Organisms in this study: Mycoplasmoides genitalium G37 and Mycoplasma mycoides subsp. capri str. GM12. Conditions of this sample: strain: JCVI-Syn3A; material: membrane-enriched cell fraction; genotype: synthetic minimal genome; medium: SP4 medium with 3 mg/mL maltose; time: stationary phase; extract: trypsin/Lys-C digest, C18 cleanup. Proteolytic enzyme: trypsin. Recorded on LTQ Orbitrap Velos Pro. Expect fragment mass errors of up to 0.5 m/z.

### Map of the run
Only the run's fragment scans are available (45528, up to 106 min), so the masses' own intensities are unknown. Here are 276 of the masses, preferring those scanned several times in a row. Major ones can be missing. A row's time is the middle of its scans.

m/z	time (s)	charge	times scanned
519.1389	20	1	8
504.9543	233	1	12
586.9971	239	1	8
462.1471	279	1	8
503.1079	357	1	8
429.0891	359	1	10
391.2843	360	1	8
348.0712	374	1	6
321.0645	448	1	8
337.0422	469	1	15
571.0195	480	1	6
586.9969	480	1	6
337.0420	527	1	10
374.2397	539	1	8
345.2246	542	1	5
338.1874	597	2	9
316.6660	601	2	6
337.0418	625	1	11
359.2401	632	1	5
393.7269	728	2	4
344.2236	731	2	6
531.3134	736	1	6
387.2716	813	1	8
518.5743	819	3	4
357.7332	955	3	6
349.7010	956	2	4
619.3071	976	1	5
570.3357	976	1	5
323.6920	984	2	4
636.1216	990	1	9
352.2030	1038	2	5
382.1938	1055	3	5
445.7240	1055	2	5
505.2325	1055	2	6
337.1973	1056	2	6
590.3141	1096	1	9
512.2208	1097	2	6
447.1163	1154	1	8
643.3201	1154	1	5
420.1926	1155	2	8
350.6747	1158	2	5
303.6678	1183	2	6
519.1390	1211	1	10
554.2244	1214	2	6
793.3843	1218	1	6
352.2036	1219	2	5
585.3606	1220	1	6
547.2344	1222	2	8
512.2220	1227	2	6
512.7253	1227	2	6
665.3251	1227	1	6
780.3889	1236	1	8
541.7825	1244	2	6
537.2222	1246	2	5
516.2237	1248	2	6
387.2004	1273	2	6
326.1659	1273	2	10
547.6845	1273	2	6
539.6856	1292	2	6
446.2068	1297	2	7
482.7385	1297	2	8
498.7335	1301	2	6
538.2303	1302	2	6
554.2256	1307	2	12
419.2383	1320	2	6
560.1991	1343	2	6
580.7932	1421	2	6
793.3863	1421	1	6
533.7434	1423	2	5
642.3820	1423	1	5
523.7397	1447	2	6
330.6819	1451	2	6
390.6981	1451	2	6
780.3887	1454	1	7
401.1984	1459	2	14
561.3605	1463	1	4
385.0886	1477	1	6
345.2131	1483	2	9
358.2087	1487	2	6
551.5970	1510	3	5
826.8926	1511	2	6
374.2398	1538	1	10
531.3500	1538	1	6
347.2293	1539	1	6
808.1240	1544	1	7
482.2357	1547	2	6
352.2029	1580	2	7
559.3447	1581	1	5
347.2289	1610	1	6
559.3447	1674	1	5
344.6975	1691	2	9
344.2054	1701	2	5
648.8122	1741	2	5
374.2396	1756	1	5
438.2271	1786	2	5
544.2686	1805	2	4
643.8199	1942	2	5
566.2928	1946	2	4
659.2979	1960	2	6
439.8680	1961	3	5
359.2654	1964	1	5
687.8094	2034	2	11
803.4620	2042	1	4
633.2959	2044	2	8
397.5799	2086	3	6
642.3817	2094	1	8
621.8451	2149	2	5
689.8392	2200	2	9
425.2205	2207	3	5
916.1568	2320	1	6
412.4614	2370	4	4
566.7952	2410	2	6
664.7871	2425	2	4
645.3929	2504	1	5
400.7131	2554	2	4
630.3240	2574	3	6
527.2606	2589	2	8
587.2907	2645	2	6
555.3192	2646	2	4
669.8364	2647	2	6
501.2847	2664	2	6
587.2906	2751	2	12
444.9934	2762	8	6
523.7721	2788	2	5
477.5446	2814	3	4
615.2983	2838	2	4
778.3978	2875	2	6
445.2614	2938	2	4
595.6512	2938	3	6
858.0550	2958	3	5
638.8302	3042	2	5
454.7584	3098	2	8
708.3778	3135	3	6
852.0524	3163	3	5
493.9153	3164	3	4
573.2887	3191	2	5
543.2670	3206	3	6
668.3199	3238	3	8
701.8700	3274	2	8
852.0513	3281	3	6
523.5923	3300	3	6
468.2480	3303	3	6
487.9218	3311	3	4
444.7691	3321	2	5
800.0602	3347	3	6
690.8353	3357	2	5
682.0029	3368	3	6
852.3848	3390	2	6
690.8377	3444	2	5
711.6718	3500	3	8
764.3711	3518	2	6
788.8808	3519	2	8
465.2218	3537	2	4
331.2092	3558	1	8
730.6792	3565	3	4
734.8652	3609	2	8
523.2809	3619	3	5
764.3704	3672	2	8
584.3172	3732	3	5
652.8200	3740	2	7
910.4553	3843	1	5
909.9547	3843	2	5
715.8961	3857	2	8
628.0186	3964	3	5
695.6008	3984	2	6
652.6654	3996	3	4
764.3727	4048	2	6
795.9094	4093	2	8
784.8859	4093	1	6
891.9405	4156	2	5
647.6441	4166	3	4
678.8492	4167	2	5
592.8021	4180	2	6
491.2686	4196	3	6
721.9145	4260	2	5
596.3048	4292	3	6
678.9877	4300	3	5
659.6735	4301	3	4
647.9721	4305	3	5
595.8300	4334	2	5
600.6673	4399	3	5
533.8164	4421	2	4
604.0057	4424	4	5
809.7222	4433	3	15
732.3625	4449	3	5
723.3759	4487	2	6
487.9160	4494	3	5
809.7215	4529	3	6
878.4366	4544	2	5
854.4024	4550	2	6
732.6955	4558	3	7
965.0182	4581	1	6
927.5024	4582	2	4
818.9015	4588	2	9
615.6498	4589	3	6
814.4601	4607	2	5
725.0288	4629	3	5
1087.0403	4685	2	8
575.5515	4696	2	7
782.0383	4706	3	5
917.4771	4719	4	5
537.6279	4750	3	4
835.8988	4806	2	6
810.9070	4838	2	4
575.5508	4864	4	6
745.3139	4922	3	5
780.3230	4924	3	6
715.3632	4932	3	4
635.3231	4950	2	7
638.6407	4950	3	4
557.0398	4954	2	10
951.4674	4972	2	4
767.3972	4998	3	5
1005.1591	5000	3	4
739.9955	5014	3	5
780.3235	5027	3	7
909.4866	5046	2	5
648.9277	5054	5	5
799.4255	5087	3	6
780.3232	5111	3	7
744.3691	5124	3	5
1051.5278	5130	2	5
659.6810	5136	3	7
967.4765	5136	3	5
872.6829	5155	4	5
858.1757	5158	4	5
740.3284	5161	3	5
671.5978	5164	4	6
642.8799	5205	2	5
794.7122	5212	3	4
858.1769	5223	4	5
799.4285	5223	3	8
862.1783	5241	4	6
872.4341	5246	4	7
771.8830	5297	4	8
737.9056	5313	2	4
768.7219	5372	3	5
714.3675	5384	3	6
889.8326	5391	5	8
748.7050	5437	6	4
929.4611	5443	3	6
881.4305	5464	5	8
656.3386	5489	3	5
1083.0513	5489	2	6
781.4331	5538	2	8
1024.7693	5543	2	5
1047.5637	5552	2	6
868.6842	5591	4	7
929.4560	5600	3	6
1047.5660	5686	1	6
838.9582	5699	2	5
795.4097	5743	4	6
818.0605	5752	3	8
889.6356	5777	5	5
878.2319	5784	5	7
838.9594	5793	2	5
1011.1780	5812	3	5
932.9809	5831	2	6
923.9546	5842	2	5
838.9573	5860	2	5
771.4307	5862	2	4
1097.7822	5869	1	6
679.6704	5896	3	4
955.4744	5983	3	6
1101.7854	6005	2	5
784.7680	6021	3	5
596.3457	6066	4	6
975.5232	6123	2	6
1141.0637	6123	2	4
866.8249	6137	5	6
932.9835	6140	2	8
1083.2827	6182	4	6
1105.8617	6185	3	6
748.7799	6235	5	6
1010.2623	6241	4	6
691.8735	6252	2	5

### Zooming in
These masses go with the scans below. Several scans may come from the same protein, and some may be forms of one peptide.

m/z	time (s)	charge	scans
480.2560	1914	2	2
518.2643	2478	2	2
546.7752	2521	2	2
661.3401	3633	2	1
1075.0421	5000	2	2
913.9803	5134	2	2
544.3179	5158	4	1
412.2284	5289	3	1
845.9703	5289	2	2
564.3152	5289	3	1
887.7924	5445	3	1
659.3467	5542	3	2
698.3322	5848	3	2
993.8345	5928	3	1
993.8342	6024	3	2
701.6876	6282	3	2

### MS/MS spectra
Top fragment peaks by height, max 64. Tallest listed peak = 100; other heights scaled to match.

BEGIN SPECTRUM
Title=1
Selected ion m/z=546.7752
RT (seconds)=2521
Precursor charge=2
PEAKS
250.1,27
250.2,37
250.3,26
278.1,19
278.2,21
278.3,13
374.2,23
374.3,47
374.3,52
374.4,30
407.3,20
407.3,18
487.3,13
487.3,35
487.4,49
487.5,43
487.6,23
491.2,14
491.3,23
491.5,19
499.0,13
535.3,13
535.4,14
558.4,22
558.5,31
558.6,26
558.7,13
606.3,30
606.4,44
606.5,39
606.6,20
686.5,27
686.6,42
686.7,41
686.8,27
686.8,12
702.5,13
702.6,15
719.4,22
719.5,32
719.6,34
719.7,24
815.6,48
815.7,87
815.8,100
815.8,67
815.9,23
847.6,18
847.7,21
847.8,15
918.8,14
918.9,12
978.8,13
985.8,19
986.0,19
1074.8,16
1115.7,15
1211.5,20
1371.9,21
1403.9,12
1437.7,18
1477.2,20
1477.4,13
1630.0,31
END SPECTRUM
Peptide call: (cam)-GYEQALQAR
Assignment confidence: 35%
Alternatives: other - 65%
From: Asparagine--tRNA ligase (asnS, Q6MUF2, Mycoplasma mycoides), if the peptide is right
Annotation: 250.2 is a2, 278.2 is b2, 374.3 is y3, 407.3 is b3, 487.4 is y4, 535.4 is b4, 558.5 is y5, 606.4 is b5, 686.6 is y6, 702.6 is b6-NH3, 719.6 is b6, 815.8 is y7, 847.7 is b7, 918.8 is b8, 978.8 is y8

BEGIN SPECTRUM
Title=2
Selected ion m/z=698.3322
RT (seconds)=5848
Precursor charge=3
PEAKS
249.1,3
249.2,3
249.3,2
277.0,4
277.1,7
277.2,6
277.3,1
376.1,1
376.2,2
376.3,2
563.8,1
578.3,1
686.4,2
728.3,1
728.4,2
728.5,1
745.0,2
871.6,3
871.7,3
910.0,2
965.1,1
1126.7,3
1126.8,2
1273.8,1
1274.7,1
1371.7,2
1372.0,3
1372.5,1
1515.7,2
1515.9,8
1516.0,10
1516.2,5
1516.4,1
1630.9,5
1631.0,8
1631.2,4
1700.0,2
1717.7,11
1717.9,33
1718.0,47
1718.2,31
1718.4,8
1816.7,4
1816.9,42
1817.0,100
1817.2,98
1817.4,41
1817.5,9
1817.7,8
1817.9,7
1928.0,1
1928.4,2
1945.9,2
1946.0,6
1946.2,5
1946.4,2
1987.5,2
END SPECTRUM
Peptide call: FEVSDIEFGLDLGTEHER
Assignment confidence: 90%
From: Asparagine--tRNA ligase (asnS, Q6MUF2, Mycoplasma mycoides)
Annotation: 249.2 is a2, 277.1 is b2, 376.3 is b3, 578.3 is b5, 728.4 is y6, 1126.7 is y10, 1273.8 is y11, 1274.7 is y11 isotope, 1516.0 is y13, 1631.0 is y14, 1700.0 is y15-H2O, 1718.0 is y15, 1817.0 is y16, 1946.0 is y17

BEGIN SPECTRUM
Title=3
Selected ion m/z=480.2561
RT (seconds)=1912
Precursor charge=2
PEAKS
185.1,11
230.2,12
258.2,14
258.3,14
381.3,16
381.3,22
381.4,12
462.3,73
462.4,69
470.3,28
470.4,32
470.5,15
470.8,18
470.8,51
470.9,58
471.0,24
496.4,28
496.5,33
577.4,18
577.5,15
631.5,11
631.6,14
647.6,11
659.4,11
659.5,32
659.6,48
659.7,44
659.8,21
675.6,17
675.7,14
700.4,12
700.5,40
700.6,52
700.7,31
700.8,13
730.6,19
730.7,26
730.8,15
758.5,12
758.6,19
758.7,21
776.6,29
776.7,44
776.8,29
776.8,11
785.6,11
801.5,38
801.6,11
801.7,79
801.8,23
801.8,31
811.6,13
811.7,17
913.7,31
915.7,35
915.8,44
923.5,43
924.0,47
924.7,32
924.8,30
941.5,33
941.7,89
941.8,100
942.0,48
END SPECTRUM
Peptide call: SAAAYAIHR
Assignment confidence: 90%
From: Asparagine--tRNA ligase (asnS, Q6MUF2, Mycoplasma mycoides)
Annotation: 230.2 is b3, 496.5 is y4, 659.6 is y5, 730.7 is y6, 785.6 is b8, 801.7 is y7

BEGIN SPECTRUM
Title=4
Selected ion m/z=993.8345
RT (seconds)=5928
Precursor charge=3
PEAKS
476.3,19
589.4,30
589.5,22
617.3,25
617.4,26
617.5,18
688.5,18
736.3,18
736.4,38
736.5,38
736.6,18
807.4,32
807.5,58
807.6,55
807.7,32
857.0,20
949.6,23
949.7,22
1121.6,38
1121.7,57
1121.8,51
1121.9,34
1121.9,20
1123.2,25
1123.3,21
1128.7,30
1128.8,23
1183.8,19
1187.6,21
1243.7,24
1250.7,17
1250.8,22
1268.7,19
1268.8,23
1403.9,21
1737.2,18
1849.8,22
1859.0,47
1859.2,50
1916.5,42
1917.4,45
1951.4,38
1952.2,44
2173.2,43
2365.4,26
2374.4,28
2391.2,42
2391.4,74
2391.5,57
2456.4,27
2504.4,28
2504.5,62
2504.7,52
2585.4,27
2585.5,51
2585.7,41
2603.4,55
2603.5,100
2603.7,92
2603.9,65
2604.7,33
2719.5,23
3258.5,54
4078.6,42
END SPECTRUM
Peptide call: (cam)-NFVYIHSPIITSNDAEGAGEAFLVTTR
Assignment confidence: 25%
Alternatives: NFVYIH(cam)SPIITSNDAEGAGEAFLVTTR - 5%; other - 70%
The fragments leave the site open.
From: Asparagine--tRNA ligase (asnS, Q6MUF2, Mycoplasma mycoides), if the peptide is right
Annotation under the best match: 476.3 is y4, 589.4 is y5, 736.4 is y6, 807.5 is y7, 949.6 is b17-H2O++, 1121.7 is y11, 1128.7 is b9, 1243.7 is b23-H2O++, 1250.8 is y12, 1859.2 is b16, 2173.2 is b20, 2374.4 is b22-NH3, 2391.4 is b22, 2504.5 is b23, 2585.4 is b24-H2O, 2603.5 is b24

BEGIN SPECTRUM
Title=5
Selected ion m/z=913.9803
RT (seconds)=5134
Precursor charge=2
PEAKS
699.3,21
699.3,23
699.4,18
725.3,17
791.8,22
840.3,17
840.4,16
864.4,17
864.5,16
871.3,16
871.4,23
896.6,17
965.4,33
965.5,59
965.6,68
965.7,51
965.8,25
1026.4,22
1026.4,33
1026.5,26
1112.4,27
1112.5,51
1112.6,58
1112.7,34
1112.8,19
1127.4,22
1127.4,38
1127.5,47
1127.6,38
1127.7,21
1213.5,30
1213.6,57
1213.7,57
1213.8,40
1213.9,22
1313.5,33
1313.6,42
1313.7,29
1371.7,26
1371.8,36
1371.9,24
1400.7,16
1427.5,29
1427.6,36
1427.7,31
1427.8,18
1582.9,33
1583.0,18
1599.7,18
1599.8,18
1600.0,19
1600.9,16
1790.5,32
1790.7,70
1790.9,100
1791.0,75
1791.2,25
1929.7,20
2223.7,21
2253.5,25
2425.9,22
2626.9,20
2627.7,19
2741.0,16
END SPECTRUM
Peptide call: ILNDGTTFTDLQVVYK
Assignment confidence: 90%
From: Asparagine--tRNA ligase (asnS, Q6MUF2, Mycoplasma mycoides)
Annotation: 864.4 is y7, 965.6 is y8, 1112.6 is y9, 1213.7 is y10, 1371.8 is y12, 1400.7 is b13-H2O

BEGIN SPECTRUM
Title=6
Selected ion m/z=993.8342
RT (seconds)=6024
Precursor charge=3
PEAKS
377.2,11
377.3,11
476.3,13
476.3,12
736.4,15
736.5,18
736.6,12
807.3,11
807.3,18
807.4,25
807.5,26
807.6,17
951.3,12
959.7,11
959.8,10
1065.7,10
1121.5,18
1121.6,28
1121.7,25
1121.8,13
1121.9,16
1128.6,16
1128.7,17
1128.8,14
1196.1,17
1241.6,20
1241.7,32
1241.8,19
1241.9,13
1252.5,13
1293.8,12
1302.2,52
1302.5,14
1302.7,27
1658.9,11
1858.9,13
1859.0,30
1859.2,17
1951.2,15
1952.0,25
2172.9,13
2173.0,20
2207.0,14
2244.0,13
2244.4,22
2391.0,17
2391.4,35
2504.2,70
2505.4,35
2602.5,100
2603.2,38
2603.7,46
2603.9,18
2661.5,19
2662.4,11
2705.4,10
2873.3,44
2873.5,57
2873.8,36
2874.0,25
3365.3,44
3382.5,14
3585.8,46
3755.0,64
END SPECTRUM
Peptide call: (cam)-NFVYIHSPIITSNDAEGAGEAFLVTTR
Assignment confidence: 25%
Alternatives: NFVYIH(cam)SPIITSNDAEGAGEAFLVTTR - 10%; other - 65%
The fragments leave the site open.
From: Asparagine--tRNA ligase (asnS, Q6MUF2, Mycoplasma mycoides), if the peptide is right
Annotation under the best match: 377.3 is y3, 476.3 is y4, 736.5 is y6, 807.5 is y7, 1121.6 is y11, 1128.7 is b9, 1196.1 is b22++, 1241.7 is b10, 1252.5 is b23++, 1302.2 is b24++, 1658.9 is b14, 1859.0 is b16, 2173.0 is b20, 2244.0 is b21, 2391.4 is b22, 2504.2 is b23, 2505.4 is b23 isotope, 2603.2 is b24, 2661.5 is y25, 2662.4 is y25 isotope

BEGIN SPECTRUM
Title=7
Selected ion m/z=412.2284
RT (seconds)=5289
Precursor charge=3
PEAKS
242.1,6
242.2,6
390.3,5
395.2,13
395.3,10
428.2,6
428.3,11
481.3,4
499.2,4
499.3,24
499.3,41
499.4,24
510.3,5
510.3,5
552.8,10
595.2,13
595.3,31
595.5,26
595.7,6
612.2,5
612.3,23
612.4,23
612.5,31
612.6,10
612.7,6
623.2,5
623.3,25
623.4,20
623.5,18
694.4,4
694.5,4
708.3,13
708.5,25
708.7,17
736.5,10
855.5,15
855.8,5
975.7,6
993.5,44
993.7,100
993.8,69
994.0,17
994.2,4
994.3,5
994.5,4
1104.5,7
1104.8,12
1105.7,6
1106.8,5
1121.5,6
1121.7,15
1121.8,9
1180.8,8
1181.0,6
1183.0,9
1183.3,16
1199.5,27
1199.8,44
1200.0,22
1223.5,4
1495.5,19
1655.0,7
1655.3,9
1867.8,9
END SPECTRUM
Peptide call: LQHMILASHGK
Assignment confidence: 99%
From: OB-fold nucleic acid binding domain protein (TS59_0545, A0AAE2EI10, Mycoplasma mycoides)
Annotation: 242.2 is b2, 395.2 is b7-H2O++, 428.3 is y4, 481.3 is y5-H2O, 499.3 is y5, 510.3 is b4, 595.3 is y6-NH3 or a5, 612.5 is y6, 623.3 is b5, 708.5 is y7-NH3 or a6, 736.5 is b6, 975.7 is y9-H2O, 993.7 is y9, 1121.7 is y10

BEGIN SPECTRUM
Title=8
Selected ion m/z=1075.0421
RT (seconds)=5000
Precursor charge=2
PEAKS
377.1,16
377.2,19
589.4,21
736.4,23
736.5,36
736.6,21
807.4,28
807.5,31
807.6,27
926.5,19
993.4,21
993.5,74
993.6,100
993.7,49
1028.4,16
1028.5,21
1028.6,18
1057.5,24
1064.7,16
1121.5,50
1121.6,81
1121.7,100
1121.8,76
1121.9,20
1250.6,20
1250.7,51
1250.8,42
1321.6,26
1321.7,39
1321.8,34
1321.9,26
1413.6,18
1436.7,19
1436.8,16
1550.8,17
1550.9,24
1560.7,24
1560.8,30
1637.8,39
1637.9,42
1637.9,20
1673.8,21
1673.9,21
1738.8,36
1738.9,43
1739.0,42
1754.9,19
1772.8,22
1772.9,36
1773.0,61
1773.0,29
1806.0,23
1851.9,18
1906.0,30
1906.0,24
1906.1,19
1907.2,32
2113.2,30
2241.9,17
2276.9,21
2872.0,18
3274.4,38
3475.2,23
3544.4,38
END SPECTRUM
Peptide call: SPIITSNDAEGAGEAFLVTTR
Assignment confidence: 99%
From: Asparagine--tRNA ligase (asnS, Q6MUF2, Mycoplasma mycoides)
Annotation: 377.2 is y3, 589.4 is y5, 736.5 is y6, 807.5 is y7, 926.5 is y18++, 993.6 is y9, 1028.5 is b10, 1057.5 is a11, 1064.7 is y10, 1121.7 is y11, 1250.7 is y12, 1321.7 is y13, 1413.6 is b15, 1436.7 is y14, 1550.9 is y15, 1560.8 is b16, 1637.9 is y16, 1673.9 is b17, 1738.9 is y17, 1754.9 is b18-H2O, 1773.0 is b18, 1851.9 is y18

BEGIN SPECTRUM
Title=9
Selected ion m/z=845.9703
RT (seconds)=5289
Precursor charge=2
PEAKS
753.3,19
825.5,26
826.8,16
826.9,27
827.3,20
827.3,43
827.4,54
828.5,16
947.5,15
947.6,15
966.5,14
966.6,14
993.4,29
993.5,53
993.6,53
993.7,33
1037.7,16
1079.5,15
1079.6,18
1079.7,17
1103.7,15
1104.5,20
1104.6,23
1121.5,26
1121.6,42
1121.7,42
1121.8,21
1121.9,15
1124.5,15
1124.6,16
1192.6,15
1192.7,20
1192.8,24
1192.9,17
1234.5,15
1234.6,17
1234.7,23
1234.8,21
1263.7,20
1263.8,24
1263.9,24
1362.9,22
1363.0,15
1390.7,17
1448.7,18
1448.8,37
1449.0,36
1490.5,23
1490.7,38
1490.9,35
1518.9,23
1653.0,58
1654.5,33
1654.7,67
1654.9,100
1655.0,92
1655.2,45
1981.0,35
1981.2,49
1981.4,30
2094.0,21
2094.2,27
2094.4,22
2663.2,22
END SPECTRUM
Relative to scan 7, the neutral mass is about 456.26 Da heavier. Shared peaks include scan 7's y9 and y10. Shifted by that mass: scan 7's b4 to 966.6 (b8 here), b5 to 1079.6 (b9 here), b6 to 1192.8 (b10 here).
Peptide call: EITLLQHMILASHGK
Assignment confidence: 90%
From: OB-fold nucleic acid binding domain protein (TS59_0545, A0AAE2EI10, Mycoplasma mycoides)
Annotation: 966.6 is b8, 993.6 is y9, 1079.6 is b9, 1103.7 is y10-H2O, 1104.6 is y10-NH3, 1121.6 is y10, 1192.8 is b10, 1234.7 is y11, 1263.9 is b11, 1448.8 is y13

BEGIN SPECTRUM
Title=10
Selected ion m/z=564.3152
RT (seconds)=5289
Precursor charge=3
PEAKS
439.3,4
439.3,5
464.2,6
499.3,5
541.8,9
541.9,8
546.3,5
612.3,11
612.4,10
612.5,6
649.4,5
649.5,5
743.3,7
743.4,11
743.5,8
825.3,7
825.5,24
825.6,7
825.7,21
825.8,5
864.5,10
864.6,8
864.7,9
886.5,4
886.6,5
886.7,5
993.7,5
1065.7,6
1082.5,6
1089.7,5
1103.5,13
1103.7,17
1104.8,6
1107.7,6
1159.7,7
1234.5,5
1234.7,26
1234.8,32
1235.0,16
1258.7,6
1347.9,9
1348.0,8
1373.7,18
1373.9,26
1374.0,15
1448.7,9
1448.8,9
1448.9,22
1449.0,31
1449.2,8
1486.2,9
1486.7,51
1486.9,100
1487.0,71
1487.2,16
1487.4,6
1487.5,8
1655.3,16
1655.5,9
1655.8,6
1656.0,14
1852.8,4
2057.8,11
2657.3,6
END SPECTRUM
Same neutral mass as scan 9, at another charge and at about the same time. Recurring here: scan 9's y9, y11 and y13.
Peptide call: EITLLQHMILASHGK
Assignment confidence: 90%
From: OB-fold nucleic acid binding domain protein (TS59_0545, A0AAE2EI10, Mycoplasma mycoides)
Annotation: 439.3 is b4-H2O, 499.3 is y5, 612.3 is y6, 993.7 is y9, 1103.7 is y10-H2O, 1104.8 is y10-H2O isotope, 1234.8 is y11, 1347.9 is y12, 1449.0 is y13

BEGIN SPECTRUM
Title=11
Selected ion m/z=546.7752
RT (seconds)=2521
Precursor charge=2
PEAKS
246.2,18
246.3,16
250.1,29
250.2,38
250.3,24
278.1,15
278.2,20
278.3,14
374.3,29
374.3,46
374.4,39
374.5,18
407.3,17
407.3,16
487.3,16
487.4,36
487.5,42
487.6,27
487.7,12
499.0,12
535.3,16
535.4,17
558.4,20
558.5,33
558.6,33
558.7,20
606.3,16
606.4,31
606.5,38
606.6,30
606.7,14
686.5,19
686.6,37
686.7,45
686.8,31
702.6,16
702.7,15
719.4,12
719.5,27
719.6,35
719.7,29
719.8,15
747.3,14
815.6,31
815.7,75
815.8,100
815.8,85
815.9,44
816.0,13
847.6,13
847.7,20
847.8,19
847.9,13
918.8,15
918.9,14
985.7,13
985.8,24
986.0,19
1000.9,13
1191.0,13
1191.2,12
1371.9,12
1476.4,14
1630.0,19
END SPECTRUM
Peptide call: (cam)-GYEQALQAR
Assignment confidence: 35%
Alternatives: other - 65%
From: Asparagine--tRNA ligase (asnS, Q6MUF2, Mycoplasma mycoides), if the peptide is right
Annotation: 246.2 is y2, 250.2 is a2, 278.2 is b2, 374.3 is y3, 407.3 is b3, 487.5 is y4, 535.4 is b4, 558.6 is y5, 606.5 is b5, 686.7 is y6, 702.6 is b6-NH3, 719.6 is b6, 815.8 is y7, 847.7 is b7, 918.8 is b8

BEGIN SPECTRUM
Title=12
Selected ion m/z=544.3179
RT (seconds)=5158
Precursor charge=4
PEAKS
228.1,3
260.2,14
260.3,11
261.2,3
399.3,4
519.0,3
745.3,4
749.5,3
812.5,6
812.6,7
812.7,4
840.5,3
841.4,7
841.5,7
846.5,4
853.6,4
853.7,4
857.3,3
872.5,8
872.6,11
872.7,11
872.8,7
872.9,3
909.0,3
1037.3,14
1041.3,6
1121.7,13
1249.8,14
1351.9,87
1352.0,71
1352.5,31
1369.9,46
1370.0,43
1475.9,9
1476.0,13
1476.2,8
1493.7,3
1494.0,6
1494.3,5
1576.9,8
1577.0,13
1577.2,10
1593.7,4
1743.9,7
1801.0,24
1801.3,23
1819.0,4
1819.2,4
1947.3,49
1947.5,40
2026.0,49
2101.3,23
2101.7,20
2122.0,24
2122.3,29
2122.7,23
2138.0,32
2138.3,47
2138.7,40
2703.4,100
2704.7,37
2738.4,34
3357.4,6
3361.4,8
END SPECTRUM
Peptide call: INKEITLLQHMILASHGKK
Assignment confidence: 90%
From: OB-fold nucleic acid binding domain protein (TS59_0545, A0AAE2EI10, Mycoplasma mycoides)
Annotation: 228.1 is b2, 812.6 is b7, 1121.7 is y10, 1249.8 is y11, 1476.0 is y13, 1577.0 is y14, 1801.0 is y16-H2O, 1819.2 is y16, 1947.3 is y17

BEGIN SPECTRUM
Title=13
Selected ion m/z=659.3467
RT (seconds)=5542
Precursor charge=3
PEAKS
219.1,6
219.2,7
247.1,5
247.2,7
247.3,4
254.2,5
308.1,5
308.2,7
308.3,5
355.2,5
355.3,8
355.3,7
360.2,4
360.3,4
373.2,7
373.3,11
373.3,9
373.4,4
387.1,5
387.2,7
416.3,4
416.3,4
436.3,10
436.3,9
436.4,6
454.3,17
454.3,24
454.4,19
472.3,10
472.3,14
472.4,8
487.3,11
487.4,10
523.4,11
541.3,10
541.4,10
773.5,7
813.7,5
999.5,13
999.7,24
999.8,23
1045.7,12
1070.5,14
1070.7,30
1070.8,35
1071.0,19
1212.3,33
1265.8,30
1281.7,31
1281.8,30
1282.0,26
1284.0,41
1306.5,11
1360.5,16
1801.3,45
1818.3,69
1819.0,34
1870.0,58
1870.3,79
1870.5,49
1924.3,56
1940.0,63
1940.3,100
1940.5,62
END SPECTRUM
Peptide call: ASLTVSGQLHAEAFAQAFK
Assignment confidence: 90%
From: Asparagine--tRNA ligase (asnS, Q6MUF2, Mycoplasma mycoides)
Annotation: 247.2 is y4++, 254.2 is b3-H2O, 355.3 is b4-H2O, 373.3 is b4, 454.3 is b5-H2O or y12+++, 472.3 is b5, 541.3 is b6-H2O, 1265.8 is b13, 1818.3 is y17

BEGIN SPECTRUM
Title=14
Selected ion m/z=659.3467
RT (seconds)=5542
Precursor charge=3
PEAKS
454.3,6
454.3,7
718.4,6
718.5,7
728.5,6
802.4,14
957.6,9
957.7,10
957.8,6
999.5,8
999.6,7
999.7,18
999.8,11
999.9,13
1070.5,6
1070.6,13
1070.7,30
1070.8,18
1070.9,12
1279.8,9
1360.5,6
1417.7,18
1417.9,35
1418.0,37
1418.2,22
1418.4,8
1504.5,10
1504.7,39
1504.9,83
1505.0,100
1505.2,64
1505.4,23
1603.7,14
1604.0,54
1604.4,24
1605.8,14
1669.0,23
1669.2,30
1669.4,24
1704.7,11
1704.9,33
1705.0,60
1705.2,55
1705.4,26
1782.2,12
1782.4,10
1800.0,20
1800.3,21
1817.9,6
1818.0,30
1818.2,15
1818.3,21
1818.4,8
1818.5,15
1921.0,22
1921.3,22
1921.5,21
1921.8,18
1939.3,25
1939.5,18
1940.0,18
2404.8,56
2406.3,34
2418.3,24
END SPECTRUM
Peptide call: ASLTVSGQLHAEAFAQAFK
Assignment confidence: 90%
From: Asparagine--tRNA ligase (asnS, Q6MUF2, Mycoplasma mycoides)
Annotation: 802.4 is y15++, 1418.0 is y13, 1505.0 is y14, 1604.0 is y15, 1705.0 is y16, 1818.0 is y17

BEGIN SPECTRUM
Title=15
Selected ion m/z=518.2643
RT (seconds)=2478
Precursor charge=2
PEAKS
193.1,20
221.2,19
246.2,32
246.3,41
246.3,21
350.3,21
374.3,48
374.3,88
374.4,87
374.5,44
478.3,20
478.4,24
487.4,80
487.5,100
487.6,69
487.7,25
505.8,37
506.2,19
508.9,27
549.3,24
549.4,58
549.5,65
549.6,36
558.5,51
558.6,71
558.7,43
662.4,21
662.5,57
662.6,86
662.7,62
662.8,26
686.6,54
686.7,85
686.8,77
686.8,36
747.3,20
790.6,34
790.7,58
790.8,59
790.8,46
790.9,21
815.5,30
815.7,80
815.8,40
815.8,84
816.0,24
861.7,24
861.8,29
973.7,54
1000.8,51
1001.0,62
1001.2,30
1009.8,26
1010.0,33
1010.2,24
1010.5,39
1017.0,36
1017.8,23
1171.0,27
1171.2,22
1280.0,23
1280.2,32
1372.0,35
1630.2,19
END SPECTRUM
Peptide call: GYEQALQAR
Assignment confidence: 90%
From: Asparagine--tRNA ligase (asnS, Q6MUF2, Mycoplasma mycoides)
Annotation: 221.2 is b2, 246.3 is y2, 350.3 is b3, 374.3 is y3, 478.4 is b4, 487.5 is y4, 549.5 is b5, 558.6 is y5, 662.6 is b6, 686.7 is y6, 790.8 is b7, 815.8 is y7, 861.8 is b8

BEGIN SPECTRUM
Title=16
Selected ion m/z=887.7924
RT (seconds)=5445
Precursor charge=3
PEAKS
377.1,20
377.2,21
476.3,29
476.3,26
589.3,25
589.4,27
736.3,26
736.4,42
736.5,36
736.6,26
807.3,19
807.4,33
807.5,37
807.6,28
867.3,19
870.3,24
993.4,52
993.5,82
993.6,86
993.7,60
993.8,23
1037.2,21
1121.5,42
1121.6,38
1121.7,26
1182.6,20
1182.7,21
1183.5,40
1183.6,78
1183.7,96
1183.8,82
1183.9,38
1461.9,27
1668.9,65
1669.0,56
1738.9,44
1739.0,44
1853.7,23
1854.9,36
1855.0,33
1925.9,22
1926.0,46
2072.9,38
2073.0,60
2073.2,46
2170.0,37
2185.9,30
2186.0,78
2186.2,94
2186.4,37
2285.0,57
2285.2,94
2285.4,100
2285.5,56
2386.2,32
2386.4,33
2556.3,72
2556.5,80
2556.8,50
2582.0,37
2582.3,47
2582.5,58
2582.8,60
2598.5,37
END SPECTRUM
Relative to scan 8, this peptide measures about 512.29 Da heavier. Shared peaks include scan 8's y3, y5, y6, y7, y9, y11 and y17. Shifted by that mass: that scan's b15 to 1926.0 (b19 here), b16 to 2073.0 (b20 here), b17 to 2186.2 (b21 here), b18 to 2285.4 (b22 here).
Peptide call: VYIHSPIITSNDAEGAGEAFLVTTR
Assignment confidence: 90%
From: Asparagine--tRNA ligase (asnS, Q6MUF2, Mycoplasma mycoides)
Annotation: 377.2 is y3, 476.3 is y4, 589.4 is y5, 736.4 is y6, 807.5 is y7, 870.3 is y17++, 993.6 is y9, 1037.2 is b20++, 1121.5 is y11, 1668.9 is b16, 1738.9 is y17, 1854.9 is b18, 1926.0 is b19, 2073.0 is b20, 2186.2 is b21, 2285.4 is b22, 2386.4 is b23

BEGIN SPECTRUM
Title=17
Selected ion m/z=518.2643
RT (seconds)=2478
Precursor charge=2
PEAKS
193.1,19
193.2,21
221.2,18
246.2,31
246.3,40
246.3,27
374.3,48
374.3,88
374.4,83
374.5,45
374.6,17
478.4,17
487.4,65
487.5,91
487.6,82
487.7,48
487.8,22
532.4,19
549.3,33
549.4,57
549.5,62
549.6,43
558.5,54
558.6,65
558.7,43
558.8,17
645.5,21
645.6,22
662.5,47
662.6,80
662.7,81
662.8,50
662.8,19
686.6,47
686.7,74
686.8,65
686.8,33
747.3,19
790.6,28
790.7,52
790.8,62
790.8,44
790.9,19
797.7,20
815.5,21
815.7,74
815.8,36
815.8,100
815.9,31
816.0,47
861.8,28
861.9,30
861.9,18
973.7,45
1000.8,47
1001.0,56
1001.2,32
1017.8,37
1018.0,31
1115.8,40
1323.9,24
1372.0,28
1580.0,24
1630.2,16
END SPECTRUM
The same precursor as scan 15 and at about the same time. The peaks in common include that scan's b7, b8, y2, y3, y4, y5, y6 and y7.
Peptide call: GYEQALQAR
Assignment confidence: 90%
From: Asparagine--tRNA ligase (asnS, Q6MUF2, Mycoplasma mycoides)
Annotation: 193.2 is a2, 221.2 is b2, 246.3 is y2, 374.3 is y3, 478.4 is b4, 487.5 is y4, 532.4 is b5-NH3, 549.5 is b5, 558.6 is y5, 645.6 is b6-NH3, 662.7 is b6, 686.7 is y6, 790.8 is b7, 797.7 is y7-H2O, 815.8 is y7, 861.9 is b8

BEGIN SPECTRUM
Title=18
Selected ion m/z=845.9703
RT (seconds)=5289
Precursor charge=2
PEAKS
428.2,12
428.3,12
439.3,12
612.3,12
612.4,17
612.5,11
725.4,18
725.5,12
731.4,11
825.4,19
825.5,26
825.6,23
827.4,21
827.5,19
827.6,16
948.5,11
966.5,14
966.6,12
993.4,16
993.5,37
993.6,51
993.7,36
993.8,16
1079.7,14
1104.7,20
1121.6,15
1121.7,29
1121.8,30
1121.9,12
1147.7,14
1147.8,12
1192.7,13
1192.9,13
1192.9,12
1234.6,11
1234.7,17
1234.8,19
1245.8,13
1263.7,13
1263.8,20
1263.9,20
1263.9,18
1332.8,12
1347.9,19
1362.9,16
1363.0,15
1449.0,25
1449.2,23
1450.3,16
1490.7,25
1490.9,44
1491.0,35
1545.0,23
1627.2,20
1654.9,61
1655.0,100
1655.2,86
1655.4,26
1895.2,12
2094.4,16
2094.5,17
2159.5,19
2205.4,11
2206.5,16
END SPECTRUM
The same precursor as scan 9 and at about the same time. Recurring here: that scan's b8, b9, b10, b11, y9, y10, y11 and y13.
Peptide call: EITLLQHMILASHGK
Assignment confidence: 99%
From: OB-fold nucleic acid binding domain protein (TS59_0545, A0AAE2EI10, Mycoplasma mycoides)
Annotation: 428.3 is y4, 612.4 is y6, 725.5 is y7, 948.5 is b8-H2O, 966.5 is b8, 993.6 is y9, 1079.7 is b9, 1104.7 is y10-NH3, 1121.8 is y10, 1192.7 is b10, 1234.8 is y11, 1245.8 is b11-H2O, 1263.8 is b11, 1332.8 is b12-H2O, 1347.9 is y12, 1449.0 is y13, 1545.0 is b14 or y14-NH3

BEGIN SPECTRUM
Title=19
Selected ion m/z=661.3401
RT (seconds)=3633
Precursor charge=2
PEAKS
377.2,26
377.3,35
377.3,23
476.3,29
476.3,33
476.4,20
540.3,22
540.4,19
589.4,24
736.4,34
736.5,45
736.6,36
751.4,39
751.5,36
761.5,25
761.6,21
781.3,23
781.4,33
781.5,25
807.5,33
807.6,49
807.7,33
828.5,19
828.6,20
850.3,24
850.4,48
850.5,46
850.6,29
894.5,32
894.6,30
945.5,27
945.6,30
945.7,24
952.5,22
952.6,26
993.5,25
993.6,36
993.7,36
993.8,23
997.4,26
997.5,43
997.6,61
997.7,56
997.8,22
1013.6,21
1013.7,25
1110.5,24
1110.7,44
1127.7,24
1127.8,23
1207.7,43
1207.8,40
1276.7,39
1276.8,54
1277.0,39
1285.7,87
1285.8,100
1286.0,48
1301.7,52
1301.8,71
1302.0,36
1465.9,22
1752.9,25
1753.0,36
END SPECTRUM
Against scan 8, this peptide measures about 827.40 Da lighter. The peaks in common include that scan's y3, y5, y6, y7 and y9. Moved by the same mass: scan 8's b18 to 945.6 (b10 here).
Peptide call: AEGAGEAFLVTTR
Assignment confidence: 80%
Alternatives: other - 20%
From: Asparagine--tRNA ligase (asnS, Q6MUF2, Mycoplasma mycoides), if the peptide is right
Annotation: 377.3 is y3, 476.3 is y4, 589.4 is y5, 736.5 is y6, 807.6 is y7, 828.5 is b9-H2O, 945.6 is b10, 993.7 is y9

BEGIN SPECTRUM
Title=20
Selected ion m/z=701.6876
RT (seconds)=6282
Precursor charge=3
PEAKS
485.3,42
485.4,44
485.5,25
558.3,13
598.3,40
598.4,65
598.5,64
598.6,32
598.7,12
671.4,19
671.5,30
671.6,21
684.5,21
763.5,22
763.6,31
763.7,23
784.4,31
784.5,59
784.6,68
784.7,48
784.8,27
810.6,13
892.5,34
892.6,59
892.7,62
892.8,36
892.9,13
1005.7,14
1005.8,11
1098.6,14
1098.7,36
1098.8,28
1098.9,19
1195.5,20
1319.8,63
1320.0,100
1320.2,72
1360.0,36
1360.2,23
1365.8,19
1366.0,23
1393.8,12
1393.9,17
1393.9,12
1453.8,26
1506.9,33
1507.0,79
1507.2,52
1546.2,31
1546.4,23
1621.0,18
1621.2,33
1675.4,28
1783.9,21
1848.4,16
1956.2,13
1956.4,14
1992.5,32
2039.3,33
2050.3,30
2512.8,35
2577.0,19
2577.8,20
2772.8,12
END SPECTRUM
Peptide call: ADEIELIDQAIEDYPLQK
Assignment confidence: 90%
From: Asparagine--tRNA ligase (asnS, Q6MUF2, Mycoplasma mycoides)
Annotation: 485.4 is y4, 558.3 is b5, 671.5 is b6, 763.6 is y6, 784.6 is b7, 892.7 is y7, 1005.7 is y8, 1098.7 is b10, 1320.0 is y11, 1546.2 is y13

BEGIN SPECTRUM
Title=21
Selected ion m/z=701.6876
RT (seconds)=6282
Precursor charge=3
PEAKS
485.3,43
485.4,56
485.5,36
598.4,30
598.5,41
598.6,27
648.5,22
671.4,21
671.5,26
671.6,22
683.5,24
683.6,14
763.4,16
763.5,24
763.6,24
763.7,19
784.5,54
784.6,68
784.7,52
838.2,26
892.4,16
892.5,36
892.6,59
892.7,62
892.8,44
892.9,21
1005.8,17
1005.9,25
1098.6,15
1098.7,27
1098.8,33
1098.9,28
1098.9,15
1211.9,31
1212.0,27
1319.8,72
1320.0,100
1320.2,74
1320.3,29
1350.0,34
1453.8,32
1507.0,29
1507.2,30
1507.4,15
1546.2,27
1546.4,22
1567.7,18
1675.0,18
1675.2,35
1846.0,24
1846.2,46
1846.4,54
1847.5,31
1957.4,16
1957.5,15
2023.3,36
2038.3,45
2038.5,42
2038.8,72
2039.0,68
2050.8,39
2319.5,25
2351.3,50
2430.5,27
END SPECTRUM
Same precursor as scan 20 and at about the same time. Recurring here: scan 20's b7, b10, y4, y6, y7, y8, y11 and y13.
Peptide call: ADEIELIDQAIEDYPLQK
Assignment confidence: 90%
From: Asparagine--tRNA ligase (asnS, Q6MUF2, Mycoplasma mycoides)
Annotation: 485.4 is y4, 648.5 is y5, 671.5 is b6, 763.6 is y6, 784.6 is b7, 838.2 is y14++, 892.7 is y7, 1005.9 is y8, 1098.8 is b10, 1211.9 is b11, 1320.0 is y11, 1546.2 is y13, 1675.2 is y14, 1957.4 is b17

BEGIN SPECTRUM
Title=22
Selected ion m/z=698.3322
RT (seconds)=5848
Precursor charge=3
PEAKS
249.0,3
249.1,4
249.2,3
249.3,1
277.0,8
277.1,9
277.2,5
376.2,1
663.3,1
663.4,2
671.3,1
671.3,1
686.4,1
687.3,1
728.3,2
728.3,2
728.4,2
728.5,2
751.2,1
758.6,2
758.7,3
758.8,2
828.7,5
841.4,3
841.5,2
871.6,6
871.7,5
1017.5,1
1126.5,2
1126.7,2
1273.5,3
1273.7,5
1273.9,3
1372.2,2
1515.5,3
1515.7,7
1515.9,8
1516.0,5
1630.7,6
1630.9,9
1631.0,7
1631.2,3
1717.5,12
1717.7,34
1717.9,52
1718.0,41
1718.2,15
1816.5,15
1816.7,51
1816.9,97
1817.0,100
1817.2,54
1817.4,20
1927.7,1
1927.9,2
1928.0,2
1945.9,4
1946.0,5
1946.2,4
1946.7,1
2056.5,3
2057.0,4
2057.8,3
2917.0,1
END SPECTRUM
The same precursor as scan 2 and at about the same time. The peaks in common include scan 2's y6, y10, y11, y13, y14, y15, y16 and y17.
Peptide call: FEVSDIEFGLDLGTEHER
Assignment confidence: 99%
From: Asparagine--tRNA ligase (asnS, Q6MUF2, Mycoplasma mycoides)
Annotation: 249.1 is a2, 277.1 is b2, 376.2 is b3, 671.3 is y5, 728.4 is y6, 758.7 is y13++, 841.4 is y7, 1126.7 is y10, 1273.7 is y11, 1515.9 is y13, 1630.9 is y14, 1717.9 is y15, 1817.0 is y16, 1927.9 is y17-H2O, 1946.0 is y17

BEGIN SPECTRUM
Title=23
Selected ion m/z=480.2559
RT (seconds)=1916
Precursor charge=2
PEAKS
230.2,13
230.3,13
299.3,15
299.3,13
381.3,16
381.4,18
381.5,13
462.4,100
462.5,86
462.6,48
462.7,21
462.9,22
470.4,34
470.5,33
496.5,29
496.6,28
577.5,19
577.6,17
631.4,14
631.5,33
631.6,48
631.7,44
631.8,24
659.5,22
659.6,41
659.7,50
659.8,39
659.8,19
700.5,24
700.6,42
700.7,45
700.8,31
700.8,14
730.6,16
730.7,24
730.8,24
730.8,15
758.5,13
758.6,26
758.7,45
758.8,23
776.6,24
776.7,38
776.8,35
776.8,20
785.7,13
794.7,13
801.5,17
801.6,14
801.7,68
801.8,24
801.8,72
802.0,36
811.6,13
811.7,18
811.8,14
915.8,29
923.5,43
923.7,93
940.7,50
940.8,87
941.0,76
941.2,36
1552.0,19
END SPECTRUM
Same precursor as scan 3 and at about the same time. Shared peaks include scan 3's b3, b8, y4, y5, y6 and y7.
Peptide call: SAAAYAIHR
Assignment confidence: 90%
From: Asparagine--tRNA ligase (asnS, Q6MUF2, Mycoplasma mycoides)
Annotation: 230.3 is b3, 496.5 is y4, 659.7 is y5, 730.7 is y6, 785.7 is b8, 801.8 is y7

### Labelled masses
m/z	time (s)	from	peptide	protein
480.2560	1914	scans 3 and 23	SAAAYAIHR	asnS
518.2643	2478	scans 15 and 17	GYEQALQAR	asnS
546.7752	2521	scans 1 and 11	(cam)-GYEQALQAR (only a guess)	asnS, if the peptide is right
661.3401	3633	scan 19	AEGAGEAFLVTTR (uncertain)	asnS, if the peptide is right
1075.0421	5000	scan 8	SPIITSNDAEGAGEAFLVTTR	asnS
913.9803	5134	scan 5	ILNDGTTFTDLQVVYK	asnS
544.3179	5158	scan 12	INKEITLLQHMILASHGKK	OB-fold nucleic acid binding domain protein (A0AAE2EI10)
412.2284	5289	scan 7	LQHMILASHGK	OB-fold nucleic acid binding domain protein (A0AAE2EI10)
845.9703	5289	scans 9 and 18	EITLLQHMILASHGK	OB-fold nucleic acid binding domain protein (A0AAE2EI10)
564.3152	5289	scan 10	EITLLQHMILASHGK	OB-fold nucleic acid binding domain protein (A0AAE2EI10)
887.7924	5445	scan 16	VYIHSPIITSNDAEGAGEAFLVTTR	asnS
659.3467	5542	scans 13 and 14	ASLTVSGQLHAEAFAQAFK	asnS
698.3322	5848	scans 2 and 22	FEVSDIEFGLDLGTEHER	asnS
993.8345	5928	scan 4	(cam)-NFVYIHSPIITSNDAEGAGEAFLVTTR (only a guess)	asnS, if the peptide is right
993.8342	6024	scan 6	(cam)-NFVYIHSPIITSNDAEGAGEAFLVTTR (only a guess)	asnS, if the peptide is right
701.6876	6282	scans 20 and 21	ADEIELIDQAIEDYPLQK	asnS

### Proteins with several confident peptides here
- Scans 2, 3, 5, 8, 13, 14, 15, 16, 17, 20, 21, 22 and 23: 8 peptides of Asparagine--tRNA ligase (asnS, Q6MUF2, Mycoplasma mycoides). These scans cover residues 37-52, 55-63, 88-105, 134-142, 150-174, 188-206 and 312-329 of its 452 residues. Scans 1, 4, 6, 11 and 19 may belong here too.
- Scans 7, 9, 10, 12 and 18: 3 peptides of OB-fold nucleic acid binding domain protein (TS59_0545, A0AAE2EI10, Mycoplasma mycoides). These scans cover residues 250-268 of its 326 residues.